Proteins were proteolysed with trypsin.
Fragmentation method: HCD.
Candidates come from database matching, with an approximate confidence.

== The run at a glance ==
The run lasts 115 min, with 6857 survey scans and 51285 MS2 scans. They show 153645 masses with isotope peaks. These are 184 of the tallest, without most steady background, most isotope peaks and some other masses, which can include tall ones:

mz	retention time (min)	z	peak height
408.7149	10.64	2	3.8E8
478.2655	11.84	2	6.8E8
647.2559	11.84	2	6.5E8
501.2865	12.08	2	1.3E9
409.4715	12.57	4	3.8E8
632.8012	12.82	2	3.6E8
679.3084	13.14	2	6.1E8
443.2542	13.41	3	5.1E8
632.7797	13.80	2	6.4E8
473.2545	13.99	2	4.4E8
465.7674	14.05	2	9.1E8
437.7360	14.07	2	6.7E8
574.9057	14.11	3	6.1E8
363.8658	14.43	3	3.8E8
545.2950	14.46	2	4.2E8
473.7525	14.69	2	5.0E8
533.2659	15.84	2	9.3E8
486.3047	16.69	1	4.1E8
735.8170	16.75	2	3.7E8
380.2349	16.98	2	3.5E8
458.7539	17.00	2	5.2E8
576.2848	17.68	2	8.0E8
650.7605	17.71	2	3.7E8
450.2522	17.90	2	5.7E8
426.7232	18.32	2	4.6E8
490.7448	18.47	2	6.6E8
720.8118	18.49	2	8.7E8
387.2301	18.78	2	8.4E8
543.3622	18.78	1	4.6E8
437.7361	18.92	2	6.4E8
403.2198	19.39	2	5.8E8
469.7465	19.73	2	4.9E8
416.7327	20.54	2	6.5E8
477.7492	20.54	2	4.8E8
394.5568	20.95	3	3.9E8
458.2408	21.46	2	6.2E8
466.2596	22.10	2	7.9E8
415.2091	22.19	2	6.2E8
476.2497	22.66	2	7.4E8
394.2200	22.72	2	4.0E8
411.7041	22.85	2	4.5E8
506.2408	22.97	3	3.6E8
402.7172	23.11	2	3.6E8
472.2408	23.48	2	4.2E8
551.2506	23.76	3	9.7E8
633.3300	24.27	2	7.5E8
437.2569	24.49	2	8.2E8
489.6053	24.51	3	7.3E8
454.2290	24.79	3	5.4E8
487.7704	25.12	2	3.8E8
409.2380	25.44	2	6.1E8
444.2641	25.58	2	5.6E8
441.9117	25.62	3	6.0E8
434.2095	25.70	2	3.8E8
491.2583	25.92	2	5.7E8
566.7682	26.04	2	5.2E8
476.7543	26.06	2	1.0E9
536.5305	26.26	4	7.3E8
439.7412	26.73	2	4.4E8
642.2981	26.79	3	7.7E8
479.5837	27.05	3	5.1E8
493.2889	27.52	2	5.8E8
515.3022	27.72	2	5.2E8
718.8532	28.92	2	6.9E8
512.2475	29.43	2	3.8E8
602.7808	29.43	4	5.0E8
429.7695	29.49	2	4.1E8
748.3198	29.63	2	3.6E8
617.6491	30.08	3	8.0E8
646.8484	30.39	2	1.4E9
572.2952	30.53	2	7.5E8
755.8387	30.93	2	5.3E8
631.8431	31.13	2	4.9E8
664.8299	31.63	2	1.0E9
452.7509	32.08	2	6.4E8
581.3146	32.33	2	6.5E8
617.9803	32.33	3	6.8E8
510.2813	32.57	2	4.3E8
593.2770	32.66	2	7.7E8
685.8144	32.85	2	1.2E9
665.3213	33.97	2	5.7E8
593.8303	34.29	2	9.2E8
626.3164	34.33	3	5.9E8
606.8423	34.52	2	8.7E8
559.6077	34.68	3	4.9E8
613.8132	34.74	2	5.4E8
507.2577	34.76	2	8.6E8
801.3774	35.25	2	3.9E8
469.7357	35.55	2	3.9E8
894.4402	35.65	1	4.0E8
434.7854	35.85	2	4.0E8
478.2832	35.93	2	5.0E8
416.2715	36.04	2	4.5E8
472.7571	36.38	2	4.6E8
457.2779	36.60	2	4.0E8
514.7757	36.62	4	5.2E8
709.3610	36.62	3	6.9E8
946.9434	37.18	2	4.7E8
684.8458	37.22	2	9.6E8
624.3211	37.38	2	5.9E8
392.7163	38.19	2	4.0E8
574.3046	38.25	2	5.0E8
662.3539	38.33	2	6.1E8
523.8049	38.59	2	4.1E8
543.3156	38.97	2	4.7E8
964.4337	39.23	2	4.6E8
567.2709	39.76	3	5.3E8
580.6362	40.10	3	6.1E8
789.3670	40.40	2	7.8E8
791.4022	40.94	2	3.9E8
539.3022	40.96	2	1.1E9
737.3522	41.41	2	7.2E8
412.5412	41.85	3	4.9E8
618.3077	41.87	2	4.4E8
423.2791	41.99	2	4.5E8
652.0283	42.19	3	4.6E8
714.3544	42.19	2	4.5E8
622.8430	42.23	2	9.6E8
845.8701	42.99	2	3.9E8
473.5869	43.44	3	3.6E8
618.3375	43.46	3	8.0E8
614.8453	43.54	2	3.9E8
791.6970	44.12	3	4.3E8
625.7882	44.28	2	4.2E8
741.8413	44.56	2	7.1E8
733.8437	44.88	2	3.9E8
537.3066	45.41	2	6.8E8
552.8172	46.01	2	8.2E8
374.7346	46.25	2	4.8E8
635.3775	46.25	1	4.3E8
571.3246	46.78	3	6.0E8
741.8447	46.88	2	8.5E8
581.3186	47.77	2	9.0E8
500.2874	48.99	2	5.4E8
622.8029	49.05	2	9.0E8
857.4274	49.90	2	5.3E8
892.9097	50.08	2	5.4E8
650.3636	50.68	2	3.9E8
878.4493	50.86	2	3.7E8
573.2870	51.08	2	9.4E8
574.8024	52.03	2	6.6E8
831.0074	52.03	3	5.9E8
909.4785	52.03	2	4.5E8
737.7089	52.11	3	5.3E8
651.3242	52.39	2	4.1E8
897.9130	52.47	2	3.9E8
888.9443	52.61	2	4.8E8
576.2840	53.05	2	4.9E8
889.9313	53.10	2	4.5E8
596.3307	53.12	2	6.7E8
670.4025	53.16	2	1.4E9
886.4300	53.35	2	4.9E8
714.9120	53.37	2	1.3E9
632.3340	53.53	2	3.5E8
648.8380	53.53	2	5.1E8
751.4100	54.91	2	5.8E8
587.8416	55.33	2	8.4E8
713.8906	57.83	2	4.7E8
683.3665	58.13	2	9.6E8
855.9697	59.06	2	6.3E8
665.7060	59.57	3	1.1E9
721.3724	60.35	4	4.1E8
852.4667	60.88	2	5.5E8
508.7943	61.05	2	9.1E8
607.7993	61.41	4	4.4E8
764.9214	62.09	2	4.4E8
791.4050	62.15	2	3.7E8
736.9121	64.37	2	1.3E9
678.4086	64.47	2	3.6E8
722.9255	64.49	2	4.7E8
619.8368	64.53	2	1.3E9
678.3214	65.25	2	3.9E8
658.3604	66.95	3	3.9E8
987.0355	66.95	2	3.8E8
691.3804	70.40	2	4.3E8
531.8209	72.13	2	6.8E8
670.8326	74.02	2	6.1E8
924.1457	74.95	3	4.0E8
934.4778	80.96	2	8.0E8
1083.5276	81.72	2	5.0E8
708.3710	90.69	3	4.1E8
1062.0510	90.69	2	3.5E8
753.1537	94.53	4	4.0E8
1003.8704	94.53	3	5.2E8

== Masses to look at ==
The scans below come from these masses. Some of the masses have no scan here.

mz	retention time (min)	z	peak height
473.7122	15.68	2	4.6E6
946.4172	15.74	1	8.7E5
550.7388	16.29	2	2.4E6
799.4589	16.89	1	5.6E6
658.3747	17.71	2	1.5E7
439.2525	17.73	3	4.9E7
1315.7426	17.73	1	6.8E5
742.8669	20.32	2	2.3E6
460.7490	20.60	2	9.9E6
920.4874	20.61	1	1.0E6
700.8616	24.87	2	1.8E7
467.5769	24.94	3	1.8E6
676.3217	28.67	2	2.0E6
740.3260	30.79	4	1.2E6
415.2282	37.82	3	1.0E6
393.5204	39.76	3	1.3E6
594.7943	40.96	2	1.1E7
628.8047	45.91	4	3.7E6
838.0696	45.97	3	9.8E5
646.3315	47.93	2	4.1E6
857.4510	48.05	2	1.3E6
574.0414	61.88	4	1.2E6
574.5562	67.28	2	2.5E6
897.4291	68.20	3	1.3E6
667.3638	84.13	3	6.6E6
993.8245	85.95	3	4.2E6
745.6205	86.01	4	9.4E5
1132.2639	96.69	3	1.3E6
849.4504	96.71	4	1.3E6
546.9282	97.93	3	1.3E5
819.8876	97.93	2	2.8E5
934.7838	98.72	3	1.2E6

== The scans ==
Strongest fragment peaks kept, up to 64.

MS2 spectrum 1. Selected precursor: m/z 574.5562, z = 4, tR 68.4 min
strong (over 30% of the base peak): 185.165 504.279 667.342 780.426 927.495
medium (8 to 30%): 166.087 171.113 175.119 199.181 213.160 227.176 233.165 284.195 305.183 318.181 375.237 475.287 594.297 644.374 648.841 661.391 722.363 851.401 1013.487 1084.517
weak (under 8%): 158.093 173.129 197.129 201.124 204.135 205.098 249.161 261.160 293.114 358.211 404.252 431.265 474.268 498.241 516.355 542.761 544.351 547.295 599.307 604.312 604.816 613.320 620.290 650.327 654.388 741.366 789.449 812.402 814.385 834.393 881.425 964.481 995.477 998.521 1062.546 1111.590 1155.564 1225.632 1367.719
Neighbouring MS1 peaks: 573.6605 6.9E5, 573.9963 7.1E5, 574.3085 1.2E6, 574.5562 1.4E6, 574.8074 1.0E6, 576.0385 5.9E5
Labelled peaks: none
Interpretation: no reliable match
A peptide near this m/z would explain some peaks: VLAQGIHFSASNAAFLYETVR [z=4] - 175.119 (y1) | 213.160 (b2) | 284.195 (b3) | 375.237 (y3) | 504.279 (y4) | 667.342 (y5) | 780.426 (y6) | 927.495 (y7) | 1111.590 (b11) | 1225.632 (b12)

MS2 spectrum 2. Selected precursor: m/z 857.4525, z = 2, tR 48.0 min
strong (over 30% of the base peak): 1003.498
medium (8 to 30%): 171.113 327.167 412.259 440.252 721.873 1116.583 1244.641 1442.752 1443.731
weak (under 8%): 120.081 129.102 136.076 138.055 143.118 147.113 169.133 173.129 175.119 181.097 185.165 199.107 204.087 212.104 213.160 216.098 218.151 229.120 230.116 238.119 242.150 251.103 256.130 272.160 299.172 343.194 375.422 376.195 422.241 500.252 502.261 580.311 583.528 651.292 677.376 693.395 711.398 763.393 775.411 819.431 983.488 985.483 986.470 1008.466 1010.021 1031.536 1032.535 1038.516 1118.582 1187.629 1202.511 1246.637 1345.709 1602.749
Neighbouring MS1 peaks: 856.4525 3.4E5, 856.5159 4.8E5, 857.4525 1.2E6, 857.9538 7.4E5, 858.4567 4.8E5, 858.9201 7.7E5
Labelled peaks: 175.119 (y1 +R) | 376.195 (y4 +GGS) | 775.411 (y8) | 1003.498 (y10 +PM) | 502.261 (y10^2) | 1116.583 (y11 +L) | 1187.629 (y12 +A) | 1244.641 (y13 +G) | 1345.709 (y14 +T) | 1442.752 (y15 +P) | 721.873 (y15^2) | 171.113 (b2 +GL) | 272.160 (b3 +T) | 711.398 (b8) | 985.483 (y10-18) | 986.470 (y10-17) | 763.393 (y16-18^2) | 580.311 (b7-18) | 693.395 (b8-18) | 143.118 (a2) | 181.097 (int(TP-18)) | 199.107 (int(TP)) | 212.104 (int(TGA-18)) | 230.116 (int(TGA)) | 238.119 (int(PTG-18)) | 242.150 (int(LQ)) | 256.130 (int(PTG)) | 299.172 (int(LQG)) | 327.167 (int(PTGA)) | 440.252 (int(PTGAL)) | 500.252 (int(PMGTL))
Interpretation: GLTPTGALPMGTLQGGSR (confidence 99%)

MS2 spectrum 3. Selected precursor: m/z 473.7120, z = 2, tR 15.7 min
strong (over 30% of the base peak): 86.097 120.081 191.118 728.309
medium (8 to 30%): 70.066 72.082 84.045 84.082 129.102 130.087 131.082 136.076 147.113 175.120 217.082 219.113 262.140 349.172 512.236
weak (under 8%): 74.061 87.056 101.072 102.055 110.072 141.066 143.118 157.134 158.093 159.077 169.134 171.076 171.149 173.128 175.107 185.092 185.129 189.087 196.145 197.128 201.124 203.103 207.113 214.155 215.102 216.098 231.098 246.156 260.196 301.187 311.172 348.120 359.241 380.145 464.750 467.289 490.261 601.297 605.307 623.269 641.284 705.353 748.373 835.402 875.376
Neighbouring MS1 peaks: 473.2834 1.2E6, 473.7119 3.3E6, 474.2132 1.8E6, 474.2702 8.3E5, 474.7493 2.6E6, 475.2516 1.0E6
Labelled peaks: 147.113 (y1 +K) | 262.140 (y2 +D) | 349.172 (y3 +S) | 512.236 (y4 +Y) | 641.284 (y5 +E) | 728.309 (y6 +S) | 875.376 (y7 +F) | 219.113 (b2 +AF) | 129.102 (y1-18) | 130.087 (y1-17) | 623.269 (y5-18) | 191.118 (a2) | 189.087 (int(SE-28)) | 217.082 (int(SE)) | 380.145 (int(SEY)) | 84.045 (immonium E-18) | 84.082 (immonium K-17) | 102.055 (immonium E) | 120.081 (immonium F) | 136.076 (immonium Y)
Interpretation: AFSEYSDK (confidence 99%)

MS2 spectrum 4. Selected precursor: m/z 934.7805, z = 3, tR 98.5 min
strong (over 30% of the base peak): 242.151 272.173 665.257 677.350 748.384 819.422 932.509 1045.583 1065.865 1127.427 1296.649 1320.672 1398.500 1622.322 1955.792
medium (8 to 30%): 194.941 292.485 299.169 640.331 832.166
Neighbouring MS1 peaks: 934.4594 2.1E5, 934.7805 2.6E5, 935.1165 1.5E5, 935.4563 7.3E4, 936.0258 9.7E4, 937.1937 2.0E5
Labelled peaks: 677.350 (y6) | 748.384 (y7 +A) | 819.422 (y8 +A) | 932.509 (y9 +L) | 1045.583 (y10 +L) | 1127.427 (b9) | 242.151 (int(IQ))
Interpretation: LPMMYDTDC[Carbamidomethyl]MASVIQLLAADSQSLK at M+1 (confidence 90%)

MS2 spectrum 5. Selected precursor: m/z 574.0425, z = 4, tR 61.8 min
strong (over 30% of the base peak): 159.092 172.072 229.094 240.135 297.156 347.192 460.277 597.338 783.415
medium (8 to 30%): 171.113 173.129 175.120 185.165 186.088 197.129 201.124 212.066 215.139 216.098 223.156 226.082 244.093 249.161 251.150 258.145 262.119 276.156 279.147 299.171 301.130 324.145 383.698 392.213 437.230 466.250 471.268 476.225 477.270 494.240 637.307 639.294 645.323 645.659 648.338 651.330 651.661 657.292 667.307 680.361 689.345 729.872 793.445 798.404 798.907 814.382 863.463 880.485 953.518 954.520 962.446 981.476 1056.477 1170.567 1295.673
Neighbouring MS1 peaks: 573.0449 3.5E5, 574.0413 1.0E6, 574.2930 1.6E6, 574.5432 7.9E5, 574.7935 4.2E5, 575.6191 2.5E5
Labelled peaks: 276.156 (y2 +EK) | 347.192 (y3 +A) | 460.277 (y4 +L) | 597.338 (y5 +H) | 299.171 (y5^2) | 783.415 (y6 +W) | 392.213 (y6^2) | 953.518 (y8 +GL) | 477.270 (y8^2) | 1295.673 (y11 +LND) | 648.338 (y11^2) | 729.872 (y12^2 +Y) | 798.404 (y13^2 +H) | 651.330 (y16^3 +ENL) | 172.072 (b2 +GN) | 229.094 (b3 +G) | 258.145 (y2-18) | 383.698 (y6-17^2) | 212.066 (b3-17) | 171.113 (int(GI)) | 216.098 (int(EN-28)) | 223.156 (int(LH-28)) | 226.082 (int(EN-18)) | 244.093 (int(EN)) | 251.150 (int(LH)) | 301.130 (int(HY)) | 324.145 (int(WH)) | 437.230 (int(LWH)) | 494.240 (int(ENLH)) | 159.092 (immonium W) | 798.907 (y13^2 isotope) | 954.520 (y8 isotope)
Interpretation: GNGIENLHYLNDGLWHLAEK (confidence 99%)

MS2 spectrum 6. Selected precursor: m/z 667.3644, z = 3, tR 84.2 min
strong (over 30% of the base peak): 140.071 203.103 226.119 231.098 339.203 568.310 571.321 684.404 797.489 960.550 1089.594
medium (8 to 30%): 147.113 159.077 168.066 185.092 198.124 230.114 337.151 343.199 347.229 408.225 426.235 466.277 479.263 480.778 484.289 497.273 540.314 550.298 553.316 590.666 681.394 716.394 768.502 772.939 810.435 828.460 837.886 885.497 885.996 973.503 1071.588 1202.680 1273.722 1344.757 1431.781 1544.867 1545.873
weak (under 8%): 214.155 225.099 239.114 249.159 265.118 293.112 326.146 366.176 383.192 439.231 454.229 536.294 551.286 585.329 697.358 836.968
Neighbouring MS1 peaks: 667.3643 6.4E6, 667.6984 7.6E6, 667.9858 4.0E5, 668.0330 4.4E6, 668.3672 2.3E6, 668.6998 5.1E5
Labelled peaks: 147.113 (y1 +K) | 347.229 (y3 +TV) | 484.289 (y4 +H) | 571.321 (y5 +S) | 684.404 (y6 +L) | 797.489 (y7 +L) | 960.550 (y8 +Y) | 480.778 (y8^2) | 1089.594 (y9 +E) | 1202.680 (y10 +I) | 1273.722 (y11 +A) | 1344.757 (y12 +A) | 1431.781 (y13 +S) | 716.394 (y13^2) | 1544.867 (y14 +L) | 772.939 (y14^2) | 836.968 (y15^2 +Q) | 885.497 (y16^2 +P) | 590.666 (y16^3) | 231.098 (b2 +TE) | 466.277 (y4-18) | 1071.588 (y9-18) | 536.294 (y9-18^2) | 828.460 (y15-17^2) | 551.286 (b5-18) | 203.103 (a2) | 159.077 (int(SA)) | 198.124 (int(PQ-28)) | 225.099 (int(SH)) | 226.119 (int(PQ)) | 230.114 (int(SAA)) | 239.114 (int(HT)) | 265.118 (int(EY-28)) | 293.112 (int(EY)) | 326.146 (int(SHT)) | 339.203 (int(PQL)) | 343.199 (int(LSAA)) | 426.235 (int(PQLS)) | 439.231 (int(LSHT)) | 497.273 (int(PQLSA)) | 568.310 (int(PQLSAA)) | 885.996 (y16^2 isotope) | 1545.873 (y14 isotope)
Interpretation: TEPQLSAAIEYLLSHTVK (confidence 99%)

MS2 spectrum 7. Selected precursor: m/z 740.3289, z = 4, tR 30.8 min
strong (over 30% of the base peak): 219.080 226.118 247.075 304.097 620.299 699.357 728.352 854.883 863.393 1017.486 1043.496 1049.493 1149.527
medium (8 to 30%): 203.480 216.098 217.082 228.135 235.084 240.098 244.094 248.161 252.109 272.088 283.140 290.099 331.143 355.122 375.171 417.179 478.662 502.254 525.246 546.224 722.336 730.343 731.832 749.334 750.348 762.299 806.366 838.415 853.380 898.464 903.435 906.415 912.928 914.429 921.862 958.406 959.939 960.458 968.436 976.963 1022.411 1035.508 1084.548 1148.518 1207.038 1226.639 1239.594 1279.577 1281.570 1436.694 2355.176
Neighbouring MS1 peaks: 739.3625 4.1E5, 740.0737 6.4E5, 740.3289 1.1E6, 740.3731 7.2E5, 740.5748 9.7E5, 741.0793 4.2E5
Labelled peaks: 248.161 (y2 +TK) | 898.464 (y7) | 1239.594 (y10 +PED) | 620.299 (y10^2) | 749.334 (y12^2 +EE) | 806.366 (y13^2 +N) | 863.393 (y14^2 +N) | 912.928 (y15^2 +V) | 976.963 (y16^2 +Q) | 247.075 (b2 +DM) | 304.097 (b3 +G) | 417.179 (b4 +L) | 546.224 (b5 +E) | 762.299 (b7 +SE) | 854.883 (y14-17^2) | 968.436 (y16-17^2) | 219.080 (a2)
Interpretation: DMGLESEQDQVNNEEPEDREVHETK at M+1 (confidence 98%)

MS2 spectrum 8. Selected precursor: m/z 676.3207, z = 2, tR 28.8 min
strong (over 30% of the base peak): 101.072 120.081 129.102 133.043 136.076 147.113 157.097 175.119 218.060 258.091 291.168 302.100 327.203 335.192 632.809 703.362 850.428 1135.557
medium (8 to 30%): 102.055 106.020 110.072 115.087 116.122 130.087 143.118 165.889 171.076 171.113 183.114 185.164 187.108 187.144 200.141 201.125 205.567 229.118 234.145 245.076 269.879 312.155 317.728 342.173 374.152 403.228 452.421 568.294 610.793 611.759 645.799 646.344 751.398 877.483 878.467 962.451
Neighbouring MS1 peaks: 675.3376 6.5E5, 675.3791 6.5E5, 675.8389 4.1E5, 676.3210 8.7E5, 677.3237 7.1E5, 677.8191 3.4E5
Labelled peaks: 147.113 (y1 +K) | 234.145 (y2 +S) | 335.192 (y3 +T) | 646.344 (y6 +PDV) | 703.362 (y7 +G) | 850.428 (y8 +F) | 157.097 (b2 +GV) | 374.152 (b4 +GC[Carbamidomethyl]) | 130.087 (y1-17) | 129.102 (a2) | 312.155 (int(PDV)) | 101.072 (immonium Q) | 120.081 (immonium F) | 133.043 (immonium C(cam))
Interpretation: GVGC[Carbamidomethyl]QFGPDVTSK (confidence 99%)

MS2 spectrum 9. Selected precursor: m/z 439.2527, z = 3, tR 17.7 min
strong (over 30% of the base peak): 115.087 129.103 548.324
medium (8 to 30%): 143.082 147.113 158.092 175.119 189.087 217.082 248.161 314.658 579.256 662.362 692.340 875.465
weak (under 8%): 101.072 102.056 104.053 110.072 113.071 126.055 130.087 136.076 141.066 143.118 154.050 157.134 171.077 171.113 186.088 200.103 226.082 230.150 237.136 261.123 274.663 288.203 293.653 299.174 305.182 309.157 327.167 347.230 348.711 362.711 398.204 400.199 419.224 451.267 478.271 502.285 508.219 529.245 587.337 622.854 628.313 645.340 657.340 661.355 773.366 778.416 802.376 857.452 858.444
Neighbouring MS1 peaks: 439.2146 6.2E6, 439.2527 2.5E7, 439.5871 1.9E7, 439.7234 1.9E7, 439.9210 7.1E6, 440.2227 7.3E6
Labelled peaks: 147.113 (y1 +K) | 248.161 (y2 +T) | 347.230 (y3 +V) | 478.271 (y4 +M) | 778.416 (y7 +TQA) | 875.465 (y8 +P) | 502.285 (y9^2 +K) | 587.337 (y11^2 +GL) | 622.854 (y12^2 +A) | 143.082 (b2 +AA) | 200.103 (b3 +G) | 129.103 (y1-18) | 130.087 (y1-17) | 230.150 (y2-18) | 857.452 (y8-18) | 858.444 (y8-17) | 115.087 (a2) | 309.157 (int(PTQ-18)) | 327.167 (int(PTQ)) | 398.204 (int(PTQA)) | 529.245 (int(PTQAM)) | 628.313 (int(PTQAMV)) | 101.072 (immonium Q) | 104.053 (immonium M)
Interpretation: AAGLKPTQAMVTK (confidence 99%)

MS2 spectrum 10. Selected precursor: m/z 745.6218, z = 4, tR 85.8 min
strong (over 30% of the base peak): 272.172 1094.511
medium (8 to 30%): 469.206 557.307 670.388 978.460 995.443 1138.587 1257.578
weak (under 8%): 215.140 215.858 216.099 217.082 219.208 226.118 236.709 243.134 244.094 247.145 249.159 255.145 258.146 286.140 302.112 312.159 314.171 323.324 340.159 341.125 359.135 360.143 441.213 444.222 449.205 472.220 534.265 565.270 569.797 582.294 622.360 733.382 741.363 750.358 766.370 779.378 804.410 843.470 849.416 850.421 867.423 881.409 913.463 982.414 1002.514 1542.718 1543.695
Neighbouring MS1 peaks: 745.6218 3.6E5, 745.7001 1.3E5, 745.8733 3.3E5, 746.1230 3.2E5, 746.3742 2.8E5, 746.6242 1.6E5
Labelled peaks: 272.172 (y2 +PR) | 444.222 (y4 +GD) | 557.307 (y5 +L) | 670.388 (y6 +L) | 1138.587 (y10) | 569.797 (y10^2) | 217.082 (b2 +DT) | 766.370 (b7) | 881.409 (b8 +D) | 995.443 (b9 +N) | 1094.511 (b10 +V) | 1257.578 (b11 +Y) | 1542.718 (b14 +LGD) | 255.145 (y2-17) | 312.159 (b3-18) | 741.363 (p-17^4) | 215.140 (int(TL)) | 216.099 (int(NE-28)) | 226.118 (int(PQ)) | 243.134 (int(EL)) | 244.094 (int(NE)) | 286.140 (int(LGD)) | 302.112 (int(DW)) | 359.135 (int(GDW)) | 449.205 (int(YLGD)) | 469.206 (int(PQNE)) | 472.220 (int(LGDW))
Interpretation: DTLADHLDNVYLGDWLPQNELLGDPR (confidence 99%)

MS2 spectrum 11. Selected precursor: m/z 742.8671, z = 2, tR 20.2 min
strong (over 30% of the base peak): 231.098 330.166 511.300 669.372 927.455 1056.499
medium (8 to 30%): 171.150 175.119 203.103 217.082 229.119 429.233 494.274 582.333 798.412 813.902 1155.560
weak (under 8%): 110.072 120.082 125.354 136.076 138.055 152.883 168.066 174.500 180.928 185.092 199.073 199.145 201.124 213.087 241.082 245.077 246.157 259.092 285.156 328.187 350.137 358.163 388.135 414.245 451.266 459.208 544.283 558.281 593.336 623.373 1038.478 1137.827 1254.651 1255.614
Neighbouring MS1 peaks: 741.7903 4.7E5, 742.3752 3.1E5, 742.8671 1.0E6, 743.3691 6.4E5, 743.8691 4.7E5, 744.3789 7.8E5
Labelled peaks: 175.119 (y1 +R) | 246.157 (y2 +A) | 414.245 (y4 +PA) | 511.300 (y5 +P) | 582.333 (y6 +A) | 669.372 (y7 +S) | 798.412 (y8 +E) | 927.455 (y9 +E) | 1056.499 (y10 +E) | 1155.560 (y11 +V) | 1254.651 (y12 +V) | 231.098 (b2 +TE) | 330.166 (b3 +V) | 429.233 (b4 +V) | 558.281 (b5 +E) | 494.274 (y5-17) | 1038.478 (y10-18) | 213.087 (b2-18) | 203.103 (a2) | 171.150 (int(VV-28)) | 199.073 (int(ES-18)) | 199.145 (int(VV)) | 201.124 (int(EV-28)) | 217.082 (int(ES)) | 229.119 (int(EV)) | 241.082 (int(EE-18)) | 259.092 (int(EE)) | 328.187 (int(EVV)) | 358.163 (int(VEE)) | 388.135 (int(EEE))
Interpretation: TEVVEEESAPPAAR (confidence 99%)

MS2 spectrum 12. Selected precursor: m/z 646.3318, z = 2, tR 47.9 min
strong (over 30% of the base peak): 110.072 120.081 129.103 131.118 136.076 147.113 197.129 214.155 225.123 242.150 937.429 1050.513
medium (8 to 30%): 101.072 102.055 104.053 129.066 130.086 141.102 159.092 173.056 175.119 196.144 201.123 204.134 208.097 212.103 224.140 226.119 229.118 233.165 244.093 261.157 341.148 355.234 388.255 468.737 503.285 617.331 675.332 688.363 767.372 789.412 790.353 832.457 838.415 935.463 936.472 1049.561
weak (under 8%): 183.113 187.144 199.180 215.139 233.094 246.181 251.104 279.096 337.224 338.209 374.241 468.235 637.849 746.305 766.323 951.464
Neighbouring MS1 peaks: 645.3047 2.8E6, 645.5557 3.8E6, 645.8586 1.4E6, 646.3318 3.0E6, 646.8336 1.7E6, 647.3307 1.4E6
Labelled peaks: 147.113 (y1 +K) | 388.255 (y3 +QL) | 503.285 (y4 +D) | 675.332 (y6 +GD) | 790.353 (y7 +D) | 937.429 (y8 +F) | 1050.513 (y9 +L) | 242.150 (b2 +IQ) | 355.234 (b3 +L) | 617.331 (b5 +FD) | 129.103 (y1-18) | 130.086 (y1-17) | 224.140 (b2-18) | 225.123 (b2-17) | 337.224 (b3-18) | 338.209 (b3-17) | 214.155 (a2) | 173.056 (int(DG)) | 244.093 (int(DQ)) | 101.072 (immonium Q) | 120.081 (immonium F)
Interpretation: IQLFDGDDQLK (confidence 99%)

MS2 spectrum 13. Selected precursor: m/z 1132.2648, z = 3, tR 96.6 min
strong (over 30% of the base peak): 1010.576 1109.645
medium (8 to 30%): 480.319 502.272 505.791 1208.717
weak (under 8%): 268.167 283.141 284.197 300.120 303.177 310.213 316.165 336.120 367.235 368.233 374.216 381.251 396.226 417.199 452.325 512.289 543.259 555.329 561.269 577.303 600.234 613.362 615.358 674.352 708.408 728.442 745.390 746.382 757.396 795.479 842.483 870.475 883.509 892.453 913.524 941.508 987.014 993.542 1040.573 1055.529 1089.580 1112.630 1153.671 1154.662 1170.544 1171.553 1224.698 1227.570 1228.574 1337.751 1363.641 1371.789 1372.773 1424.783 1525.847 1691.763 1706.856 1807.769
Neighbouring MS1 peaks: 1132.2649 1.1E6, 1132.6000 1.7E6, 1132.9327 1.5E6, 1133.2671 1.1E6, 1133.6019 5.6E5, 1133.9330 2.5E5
Labelled peaks: 303.177 (y2 +QR) | 374.216 (y3 +A) | 502.272 (y4 +Q) | 615.358 (y5 +L) | 728.442 (y6 +L) | 842.483 (y7 +N) | 913.524 (y8 +A) | 1010.576 (y9 +P) | 505.791 (y9^2) | 1109.645 (y10 +V) | 555.329 (y10^2) | 1208.717 (y11 +V) | 1337.751 (y12 +E) | 1424.783 (y13 +S) | 1525.847 (y14 +T) | 284.197 (b3 +LGI) | 381.251 (b4 +P) | 480.319 (b5 +V) | 795.479 (b8 +PAF) | 1040.573 (b11 +SSA) | 1153.671 (b12 +L) | 1224.698 (b13 +A) | 1371.789 (b14 +F) | 1706.856 (b17 +YDG) | 993.542 (y9-17) | 452.325 (a5) | 268.167 (int(GIP)) | 283.141 (int(PAN)) | 310.213 (int(IPV)) | 316.165 (int(PAF)) | 336.120 (int(YDG)) | 367.235 (int(GIPV)) | 396.226 (int(PANL)) | 417.199 (int(TSEV)) | 512.289 (int(PVPAF)) | 561.269 (int(PAFSSA))
Interpretation: LGIPVPAFSSALAFYDGYTSEVVPANLLQAQR (confidence 99%)

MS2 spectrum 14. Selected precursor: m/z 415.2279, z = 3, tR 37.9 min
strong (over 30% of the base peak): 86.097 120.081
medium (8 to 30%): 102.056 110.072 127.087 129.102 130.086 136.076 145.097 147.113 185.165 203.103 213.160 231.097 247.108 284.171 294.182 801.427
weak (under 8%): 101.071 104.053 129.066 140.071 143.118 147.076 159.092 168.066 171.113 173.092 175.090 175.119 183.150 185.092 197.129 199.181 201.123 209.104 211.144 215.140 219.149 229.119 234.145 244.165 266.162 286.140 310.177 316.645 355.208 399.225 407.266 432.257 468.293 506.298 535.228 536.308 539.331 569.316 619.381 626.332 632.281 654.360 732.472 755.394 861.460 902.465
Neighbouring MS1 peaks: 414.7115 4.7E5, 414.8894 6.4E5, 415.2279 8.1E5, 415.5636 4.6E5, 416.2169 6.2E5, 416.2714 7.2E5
Labelled peaks: 147.113 (y1 +K) | 284.171 (y2 +H) | 355.208 (y3 +A) | 468.293 (y4 +L) | 539.331 (y5 +A) | 654.360 (y6 +D) | 801.427 (y7 +F) | 213.160 (b2 +VI) | 129.102 (y1-18) | 130.086 (y1-17) | 266.162 (y2-18) | 185.165 (a2) | 197.129 (int(IT-18)) | 203.103 (int(TE-28)) | 209.104 (int(AH)) | 215.140 (int(IT)) | 231.097 (int(TE)) | 86.097 (immonium L/I) | 102.056 (immonium E) | 110.072 (immonium H) | 120.081 (immonium F)
Interpretation: VITEFDALAHK (confidence 99%)

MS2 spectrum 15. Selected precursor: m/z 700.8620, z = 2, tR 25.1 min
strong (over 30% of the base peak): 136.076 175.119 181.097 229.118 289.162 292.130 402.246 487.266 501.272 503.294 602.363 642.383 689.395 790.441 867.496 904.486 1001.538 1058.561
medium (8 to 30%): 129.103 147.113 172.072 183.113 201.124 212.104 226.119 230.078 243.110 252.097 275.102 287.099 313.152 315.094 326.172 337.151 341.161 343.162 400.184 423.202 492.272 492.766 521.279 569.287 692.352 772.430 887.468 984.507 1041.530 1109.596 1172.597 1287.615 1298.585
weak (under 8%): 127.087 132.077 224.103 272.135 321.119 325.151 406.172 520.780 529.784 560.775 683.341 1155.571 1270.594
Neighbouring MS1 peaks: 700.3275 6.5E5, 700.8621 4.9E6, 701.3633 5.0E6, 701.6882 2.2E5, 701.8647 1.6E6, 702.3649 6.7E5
Labelled peaks: 175.119 (y1 +R) | 289.162 (y2 +N) | 402.246 (y3 +L) | 503.294 (y4 +T) | 602.363 (y5 +V) | 689.395 (y6 +S) | 790.441 (y7 +T) | 904.486 (y8 +N) | 1001.538 (y9 +P) | 501.272 (y9^2) | 1058.561 (y10 +G) | 529.784 (y10^2) | 1172.597 (y11 +N) | 229.118 (b2 +LD) | 343.162 (b3 +N) | 400.184 (b4 +G) | 272.135 (y2-17) | 772.430 (y7-18) | 984.507 (y9-17) | 492.272 (y9-18^2) | 1041.530 (y10-17) | 520.780 (y10-18^2) | 1155.571 (y11-17) | 1270.594 (y12-17) | 325.151 (b3-18) | 201.124 (a2) | 692.352 (p-17^2) | 172.072 (int(NG)) | 212.104 (int(PN)) | 230.078 (int(DN)) | 287.099 (int(DNG)) | 313.152 (int(PNT))
Interpretation: LDNGPNTSVTLNR (confidence 99%)
Apparently also in the isolation window: YQNQPQPLDVAK [z=2] - 147.113 (y1) | 292.130 (b2) | 406.172 (b3) | 642.383 (y6) | 867.496 (y8) | 1109.596 (y10)

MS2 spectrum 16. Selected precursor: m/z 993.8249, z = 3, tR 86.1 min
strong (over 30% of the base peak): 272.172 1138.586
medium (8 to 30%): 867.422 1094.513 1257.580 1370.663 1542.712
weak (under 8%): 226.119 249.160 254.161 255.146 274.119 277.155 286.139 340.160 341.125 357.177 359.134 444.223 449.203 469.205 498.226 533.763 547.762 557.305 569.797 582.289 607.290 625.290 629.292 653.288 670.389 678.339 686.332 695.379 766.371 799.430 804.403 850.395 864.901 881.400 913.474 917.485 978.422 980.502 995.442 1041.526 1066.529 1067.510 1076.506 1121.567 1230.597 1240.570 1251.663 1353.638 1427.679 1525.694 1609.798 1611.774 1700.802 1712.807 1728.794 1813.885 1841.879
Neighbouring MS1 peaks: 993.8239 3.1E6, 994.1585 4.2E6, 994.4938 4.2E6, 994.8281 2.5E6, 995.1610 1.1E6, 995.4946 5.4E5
The same neutral mass as scan 10, in a different charge state and at about the same time. Shared peaks include that scan's b11, b14, y2, y4, y5, y6, y10 and y10^2.
Labelled peaks: 272.172 (y2 +PR) | 444.223 (y4 +GD) | 557.305 (y5 +L) | 670.389 (y6 +L) | 799.430 (y7 +E) | 913.474 (y8 +N) | 1041.526 (y9 +Q) | 1138.586 (y10 +P) | 569.797 (y10^2) | 1251.663 (y11 +L) | 1609.798 (y14 +GDW) | 653.288 (b6) | 766.371 (b7 +L) | 881.400 (b8 +D) | 995.442 (b9 +N) | 498.226 (b9^2) | 1094.513 (b10 +V) | 547.762 (b10^2) | 1257.580 (b11 +Y) | 629.292 (b11^2) | 1370.663 (b12 +L) | 1427.679 (b13 +G) | 1542.712 (b14 +D) | 1728.794 (b15 +W) | 864.901 (b15^2) | 1841.879 (b16 +L) | 254.161 (y2-18) | 255.146 (y2-17) | 1121.567 (y10-17) | 978.422 (b9-17) | 1076.506 (b10-18) | 1353.638 (b12-17) | 1525.694 (b14-17) | 625.290 (a6) | 1700.802 (a15) | 1813.885 (a16) | 226.119 (int(PQ)) | 249.160 (int(YL-28)) | 277.155 (int(YL)) | 286.139 (int(LGD)) | 340.160 (int(PQN)) | 357.177 (int(NEL)) | 359.134 (int(GDW)) | 449.203 (int(YLGD)) | 469.205 (int(PQNE)) | 582.289 (int(PQNEL))
Interpretation: DTLADHLDNVYLGDWLPQNELLGDPR (confidence 99%)

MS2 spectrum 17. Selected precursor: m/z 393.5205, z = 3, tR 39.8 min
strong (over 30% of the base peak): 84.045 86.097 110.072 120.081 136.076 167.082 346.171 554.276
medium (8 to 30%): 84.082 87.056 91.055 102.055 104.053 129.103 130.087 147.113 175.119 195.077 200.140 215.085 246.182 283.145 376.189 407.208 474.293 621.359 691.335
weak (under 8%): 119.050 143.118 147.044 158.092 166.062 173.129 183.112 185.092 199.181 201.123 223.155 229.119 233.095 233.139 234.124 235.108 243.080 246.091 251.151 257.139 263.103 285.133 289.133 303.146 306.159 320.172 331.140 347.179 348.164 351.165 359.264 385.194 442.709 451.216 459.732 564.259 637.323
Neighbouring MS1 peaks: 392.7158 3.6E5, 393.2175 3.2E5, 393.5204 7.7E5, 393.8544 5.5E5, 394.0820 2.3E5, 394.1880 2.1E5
Labelled peaks: 175.119 (y1 +R) | 306.159 (y2 +M) | 407.208 (y3 +T) | 554.276 (y4 +F) | 691.335 (y5 +H) | 346.171 (y5^2) | 459.732 (y7^2 +NL) | 158.092 (y1-17) | 289.133 (y2-17) | 243.080 (b2-18) | 102.055 (a1) | 233.095 (a2) | 223.155 (int(LH-28)) | 246.091 (int(MN)) | 251.151 (int(LH)) | 257.139 (int(HF-28)) | 285.133 (int(HF)) | 84.045 (immonium E-18) | 86.097 (immonium L/I) | 87.056 (immonium N) | 104.053 (immonium M) | 110.072 (immonium H) | 120.081 (immonium F)
Interpretation: EMNLHFTMR (confidence 99%)

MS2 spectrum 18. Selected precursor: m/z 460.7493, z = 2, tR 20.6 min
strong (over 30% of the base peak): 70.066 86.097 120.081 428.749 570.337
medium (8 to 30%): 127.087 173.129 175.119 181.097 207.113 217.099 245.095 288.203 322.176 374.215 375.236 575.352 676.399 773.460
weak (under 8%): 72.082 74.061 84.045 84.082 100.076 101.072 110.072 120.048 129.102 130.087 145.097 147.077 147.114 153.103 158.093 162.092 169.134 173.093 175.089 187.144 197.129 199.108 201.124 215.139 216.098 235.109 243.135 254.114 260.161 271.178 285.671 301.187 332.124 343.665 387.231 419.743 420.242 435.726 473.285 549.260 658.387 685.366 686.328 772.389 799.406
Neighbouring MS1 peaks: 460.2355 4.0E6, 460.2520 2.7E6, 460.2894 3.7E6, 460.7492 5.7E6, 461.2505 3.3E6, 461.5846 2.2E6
Labelled peaks: 175.119 (y1 +R) | 288.203 (y2 +I) | 375.236 (y3 +S) | 575.352 (y5 +IS) | 676.399 (y6 +T) | 773.460 (y7 +P) | 387.231 (y7^2) | 245.095 (b2 +M[Oxidation]P) | 158.093 (y1-17) | 271.178 (y2-17) | 658.387 (y6-18) | 181.097 (b2-64) | 120.048 (a1) | 217.099 (a2) | 428.749 (p-64^2) | 70.066 (immonium P) | 74.061 (immonium T) | 86.097 (immonium L/I)
Interpretation: M[Oxidation]PTISSIR (confidence 99%)

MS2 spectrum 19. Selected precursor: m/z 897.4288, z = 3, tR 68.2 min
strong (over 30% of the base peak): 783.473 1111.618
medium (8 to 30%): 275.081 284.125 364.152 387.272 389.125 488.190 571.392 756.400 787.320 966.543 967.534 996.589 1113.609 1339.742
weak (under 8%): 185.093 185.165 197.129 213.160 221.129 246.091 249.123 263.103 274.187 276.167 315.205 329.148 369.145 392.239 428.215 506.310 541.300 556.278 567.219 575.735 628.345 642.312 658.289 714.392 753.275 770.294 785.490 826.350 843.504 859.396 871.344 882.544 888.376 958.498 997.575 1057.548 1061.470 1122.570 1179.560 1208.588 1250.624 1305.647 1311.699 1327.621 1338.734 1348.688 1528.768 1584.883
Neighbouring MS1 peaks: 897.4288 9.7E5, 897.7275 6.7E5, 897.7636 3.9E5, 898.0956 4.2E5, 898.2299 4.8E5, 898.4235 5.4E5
Labelled peaks: 274.187 (y2 +VR) | 387.272 (y3 +I) | 571.392 (y5 +AI) | 783.473 (y7 +PD) | 392.239 (y7^2) | 882.544 (y8 +V) | 996.589 (y9 +N) | 1111.618 (y10 +D) | 1338.734 (y12 +NI) | 1208.588 (y22^2) | 275.081 (b2 +NC[Carbamidomethyl]) | 389.125 (b3 +N) | 488.190 (b4 +V) | 787.320 (b7 +NNA) | 888.376 (b8 +T) | 770.294 (b7-17) | 871.344 (b8-17) | 185.165 (int(IV-28)) | 197.129 (int(VP)) | 213.160 (int(IV)) | 221.129 (int(TF-28)) | 246.091 (int(MN)) | 249.123 (int(TF)) | 263.103 (int(FD)) | 284.125 (int(PDA)) | 329.148 (int(DNV)) | 364.152 (int(TFD)) | 1339.742 (y12 isotope)
Interpretation: NC[Carbamidomethyl]NVNNATFDAMNIDNVPDAIIVR (confidence 99%)

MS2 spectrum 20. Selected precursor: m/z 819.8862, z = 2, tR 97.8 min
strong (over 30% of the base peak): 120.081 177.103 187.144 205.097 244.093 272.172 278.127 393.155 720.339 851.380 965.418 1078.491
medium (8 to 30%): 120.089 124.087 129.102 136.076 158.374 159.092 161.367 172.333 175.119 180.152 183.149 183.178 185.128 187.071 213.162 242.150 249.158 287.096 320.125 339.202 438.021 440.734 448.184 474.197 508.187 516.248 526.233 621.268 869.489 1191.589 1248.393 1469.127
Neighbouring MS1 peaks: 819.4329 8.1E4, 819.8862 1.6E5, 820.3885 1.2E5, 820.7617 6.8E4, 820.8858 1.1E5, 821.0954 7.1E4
Labelled peaks: 175.119 (y1 +R) | 278.127 (y2 +C) | 393.155 (y3 +D) | 508.187 (y4 +D) | 621.268 (y5 +L) | 720.339 (y6 +V) | 851.380 (y7 +M) | 965.418 (y8 +N) | 1078.491 (y9 +L) | 1191.589 (y10 +L) | 205.097 (b2 +GF) | 320.125 (b3 +D) | 448.184 (b4 +Q) | 177.103 (a2) | 213.162 (int(VL)) | 242.150 (int(QL)) | 244.093 (int(DQ)) | 120.081 (immonium F)
Interpretation: GFDQLLNMVLDDCR (confidence 99%)

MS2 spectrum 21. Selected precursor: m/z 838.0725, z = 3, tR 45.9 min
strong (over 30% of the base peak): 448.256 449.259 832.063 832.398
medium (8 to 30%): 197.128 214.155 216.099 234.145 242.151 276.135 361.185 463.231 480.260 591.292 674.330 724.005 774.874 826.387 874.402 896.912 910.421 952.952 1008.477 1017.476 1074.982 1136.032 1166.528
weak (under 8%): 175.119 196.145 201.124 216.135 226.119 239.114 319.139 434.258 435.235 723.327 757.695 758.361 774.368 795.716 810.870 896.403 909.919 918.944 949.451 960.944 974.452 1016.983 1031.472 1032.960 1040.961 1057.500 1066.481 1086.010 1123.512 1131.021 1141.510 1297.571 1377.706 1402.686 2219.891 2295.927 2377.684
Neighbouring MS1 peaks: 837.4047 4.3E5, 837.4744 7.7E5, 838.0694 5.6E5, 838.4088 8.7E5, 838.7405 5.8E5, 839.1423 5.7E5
Labelled peaks: 234.145 (y2 +SK) | 434.258 (y4 +SL) | 674.330 (y12^2) | 774.368 (y14^2 +AE) | 896.403 (y16^2 +ED) | 952.952 (y17^2 +L) | 1016.983 (y18^2 +Q) | 724.005 (y19^3 +H) | 1136.032 (y20^2 +T) | 242.151 (b2 +QL) | 480.260 (b4 +TH) | 216.135 (y2-18) | 974.452 (y9-17) | 1008.477 (y18-17^2) | 463.231 (b4-17) | 591.292 (b5-17) | 874.402 (b15-17^2) | 909.919 (b16-17^2) | 1031.472 (b18-17^2) | 1074.982 (b19-17^2) | 1131.021 (b20-18^2) | 214.155 (a2) | 832.063 (p-18^3) | 832.398 (p-17^3) | 201.124 (int(SL)) | 239.114 (int(TH)) | 896.912 (y16^2 isotope) | 910.421 (b16-17^2 isotope) | 1017.476 (y18^2 isotope)
Interpretation: QLTHQLEDAEERADQAENSLSK (confidence 90%)

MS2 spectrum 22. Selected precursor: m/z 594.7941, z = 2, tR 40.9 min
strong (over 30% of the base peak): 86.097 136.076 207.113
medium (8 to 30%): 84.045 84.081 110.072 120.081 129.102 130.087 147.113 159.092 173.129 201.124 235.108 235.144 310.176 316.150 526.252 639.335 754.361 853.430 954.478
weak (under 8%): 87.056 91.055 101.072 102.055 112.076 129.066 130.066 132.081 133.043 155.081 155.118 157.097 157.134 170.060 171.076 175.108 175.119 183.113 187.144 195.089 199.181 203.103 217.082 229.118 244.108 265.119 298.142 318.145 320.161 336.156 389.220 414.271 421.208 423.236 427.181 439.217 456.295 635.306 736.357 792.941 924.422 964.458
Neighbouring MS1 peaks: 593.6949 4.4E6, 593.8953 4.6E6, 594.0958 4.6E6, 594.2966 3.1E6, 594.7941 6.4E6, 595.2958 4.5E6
Labelled peaks: 147.113 (y1 +K) | 310.176 (y2 +Y) | 439.217 (y3 +E) | 526.252 (y4 +S) | 639.335 (y5 +L) | 754.361 (y6 +D) | 853.430 (y7 +V) | 954.478 (y8 +T) | 235.108 (b2 +AY) | 336.156 (b3 +T) | 129.102 (y1-18) | 130.087 (y1-17) | 421.208 (y3-18) | 736.357 (y6-18) | 318.145 (b3-18) | 207.113 (a2) | 173.129 (int(TV-28)) | 183.113 (int(TV-18)) | 201.124 (int(TV)) | 217.082 (int(SE)) | 229.118 (int(DL)) | 265.119 (int(YT)) | 298.142 (int(TVD-18)) | 316.150 (int(TVD)) | 84.045 (immonium E-18) | 84.081 (immonium K-17) | 86.097 (immonium L/I) | 102.055 (immonium E) | 136.076 (immonium Y)
Interpretation: AYTVDLSEYK (confidence 99%)

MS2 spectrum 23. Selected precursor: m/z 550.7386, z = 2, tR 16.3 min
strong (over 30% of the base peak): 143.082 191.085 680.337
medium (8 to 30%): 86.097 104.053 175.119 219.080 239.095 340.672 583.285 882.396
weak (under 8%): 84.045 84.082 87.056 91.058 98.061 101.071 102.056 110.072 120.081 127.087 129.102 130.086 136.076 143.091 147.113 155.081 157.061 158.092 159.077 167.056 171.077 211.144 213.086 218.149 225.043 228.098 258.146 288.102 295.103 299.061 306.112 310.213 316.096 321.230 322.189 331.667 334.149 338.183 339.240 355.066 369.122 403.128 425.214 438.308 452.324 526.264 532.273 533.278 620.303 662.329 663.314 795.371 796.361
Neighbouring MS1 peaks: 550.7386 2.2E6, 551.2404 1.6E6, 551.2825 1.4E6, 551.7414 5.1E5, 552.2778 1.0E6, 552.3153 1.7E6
Labelled peaks: 175.119 (y1 +R) | 338.183 (y2 +Y) | 425.214 (y3 +S) | 526.264 (y4 +T) | 583.285 (y5 +G) | 680.337 (y6 +P) | 340.672 (y6^2) | 795.371 (y7 +D) | 882.396 (y8 +S) | 219.080 (b2 +SM) | 306.112 (b3 +S) | 158.092 (y1-17) | 662.329 (y6-18) | 663.314 (y6-17) | 331.667 (y6-18^2) | 288.102 (b3-18) | 403.128 (b4-18) | 191.085 (a2) | 127.087 (int(PG-28)) | 155.081 (int(PG)) | 159.077 (int(GT)) | 213.086 (int(DP)) | 104.053 (immonium M) | 136.076 (immonium Y)
Interpretation: SMSDPGTSYR (confidence 99%)

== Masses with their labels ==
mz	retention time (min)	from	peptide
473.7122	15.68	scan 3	AFSEYSDK
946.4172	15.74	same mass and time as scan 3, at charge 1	AFSEYSDK
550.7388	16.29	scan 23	SMSDPGTSYR
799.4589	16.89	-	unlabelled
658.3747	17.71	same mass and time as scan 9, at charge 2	AAGLKPTQAMVTK
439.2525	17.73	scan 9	AAGLKPTQAMVTK
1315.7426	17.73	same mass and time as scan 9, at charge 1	AAGLKPTQAMVTK
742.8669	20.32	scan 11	TEVVEEESAPPAAR
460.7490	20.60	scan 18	M[Oxidation]PTISSIR
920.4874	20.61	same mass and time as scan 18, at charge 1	M[Oxidation]PTISSIR
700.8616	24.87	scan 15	LDNGPNTSVTLNR
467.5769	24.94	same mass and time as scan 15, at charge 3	LDNGPNTSVTLNR
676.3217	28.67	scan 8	GVGC[Carbamidomethyl]QFGPDVTSK
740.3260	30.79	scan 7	DMGLESEQDQVNNEEPEDREVHETK at M+1
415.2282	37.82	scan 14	VITEFDALAHK
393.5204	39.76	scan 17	EMNLHFTMR
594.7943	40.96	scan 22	AYTVDLSEYK
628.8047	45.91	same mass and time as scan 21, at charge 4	QLTHQLEDAEERADQAENSLSK
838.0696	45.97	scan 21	QLTHQLEDAEERADQAENSLSK
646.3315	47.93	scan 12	IQLFDGDDQLK
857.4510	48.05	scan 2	GLTPTGALPMGTLQGGSR
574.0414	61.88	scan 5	GNGIENLHYLNDGLWHLAEK
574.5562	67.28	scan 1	unlabelled
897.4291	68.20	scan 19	NC[Carbamidomethyl]NVNNATFDAMNIDNVPDAIIVR
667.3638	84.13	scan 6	TEPQLSAAIEYLLSHTVK
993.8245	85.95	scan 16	DTLADHLDNVYLGDWLPQNELLGDPR
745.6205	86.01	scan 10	DTLADHLDNVYLGDWLPQNELLGDPR
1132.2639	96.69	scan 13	LGIPVPAFSSALAFYDGYTSEVVPANLLQAQR
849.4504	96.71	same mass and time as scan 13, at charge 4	LGIPVPAFSSALAFYDGYTSEVVPANLLQAQR
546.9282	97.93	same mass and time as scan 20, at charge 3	GFDQLLNMVLDDCR
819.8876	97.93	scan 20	GFDQLLNMVLDDCR
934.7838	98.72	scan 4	LPMMYDTDC[Carbamidomethyl]MASVIQLLAADSQSLK at M+1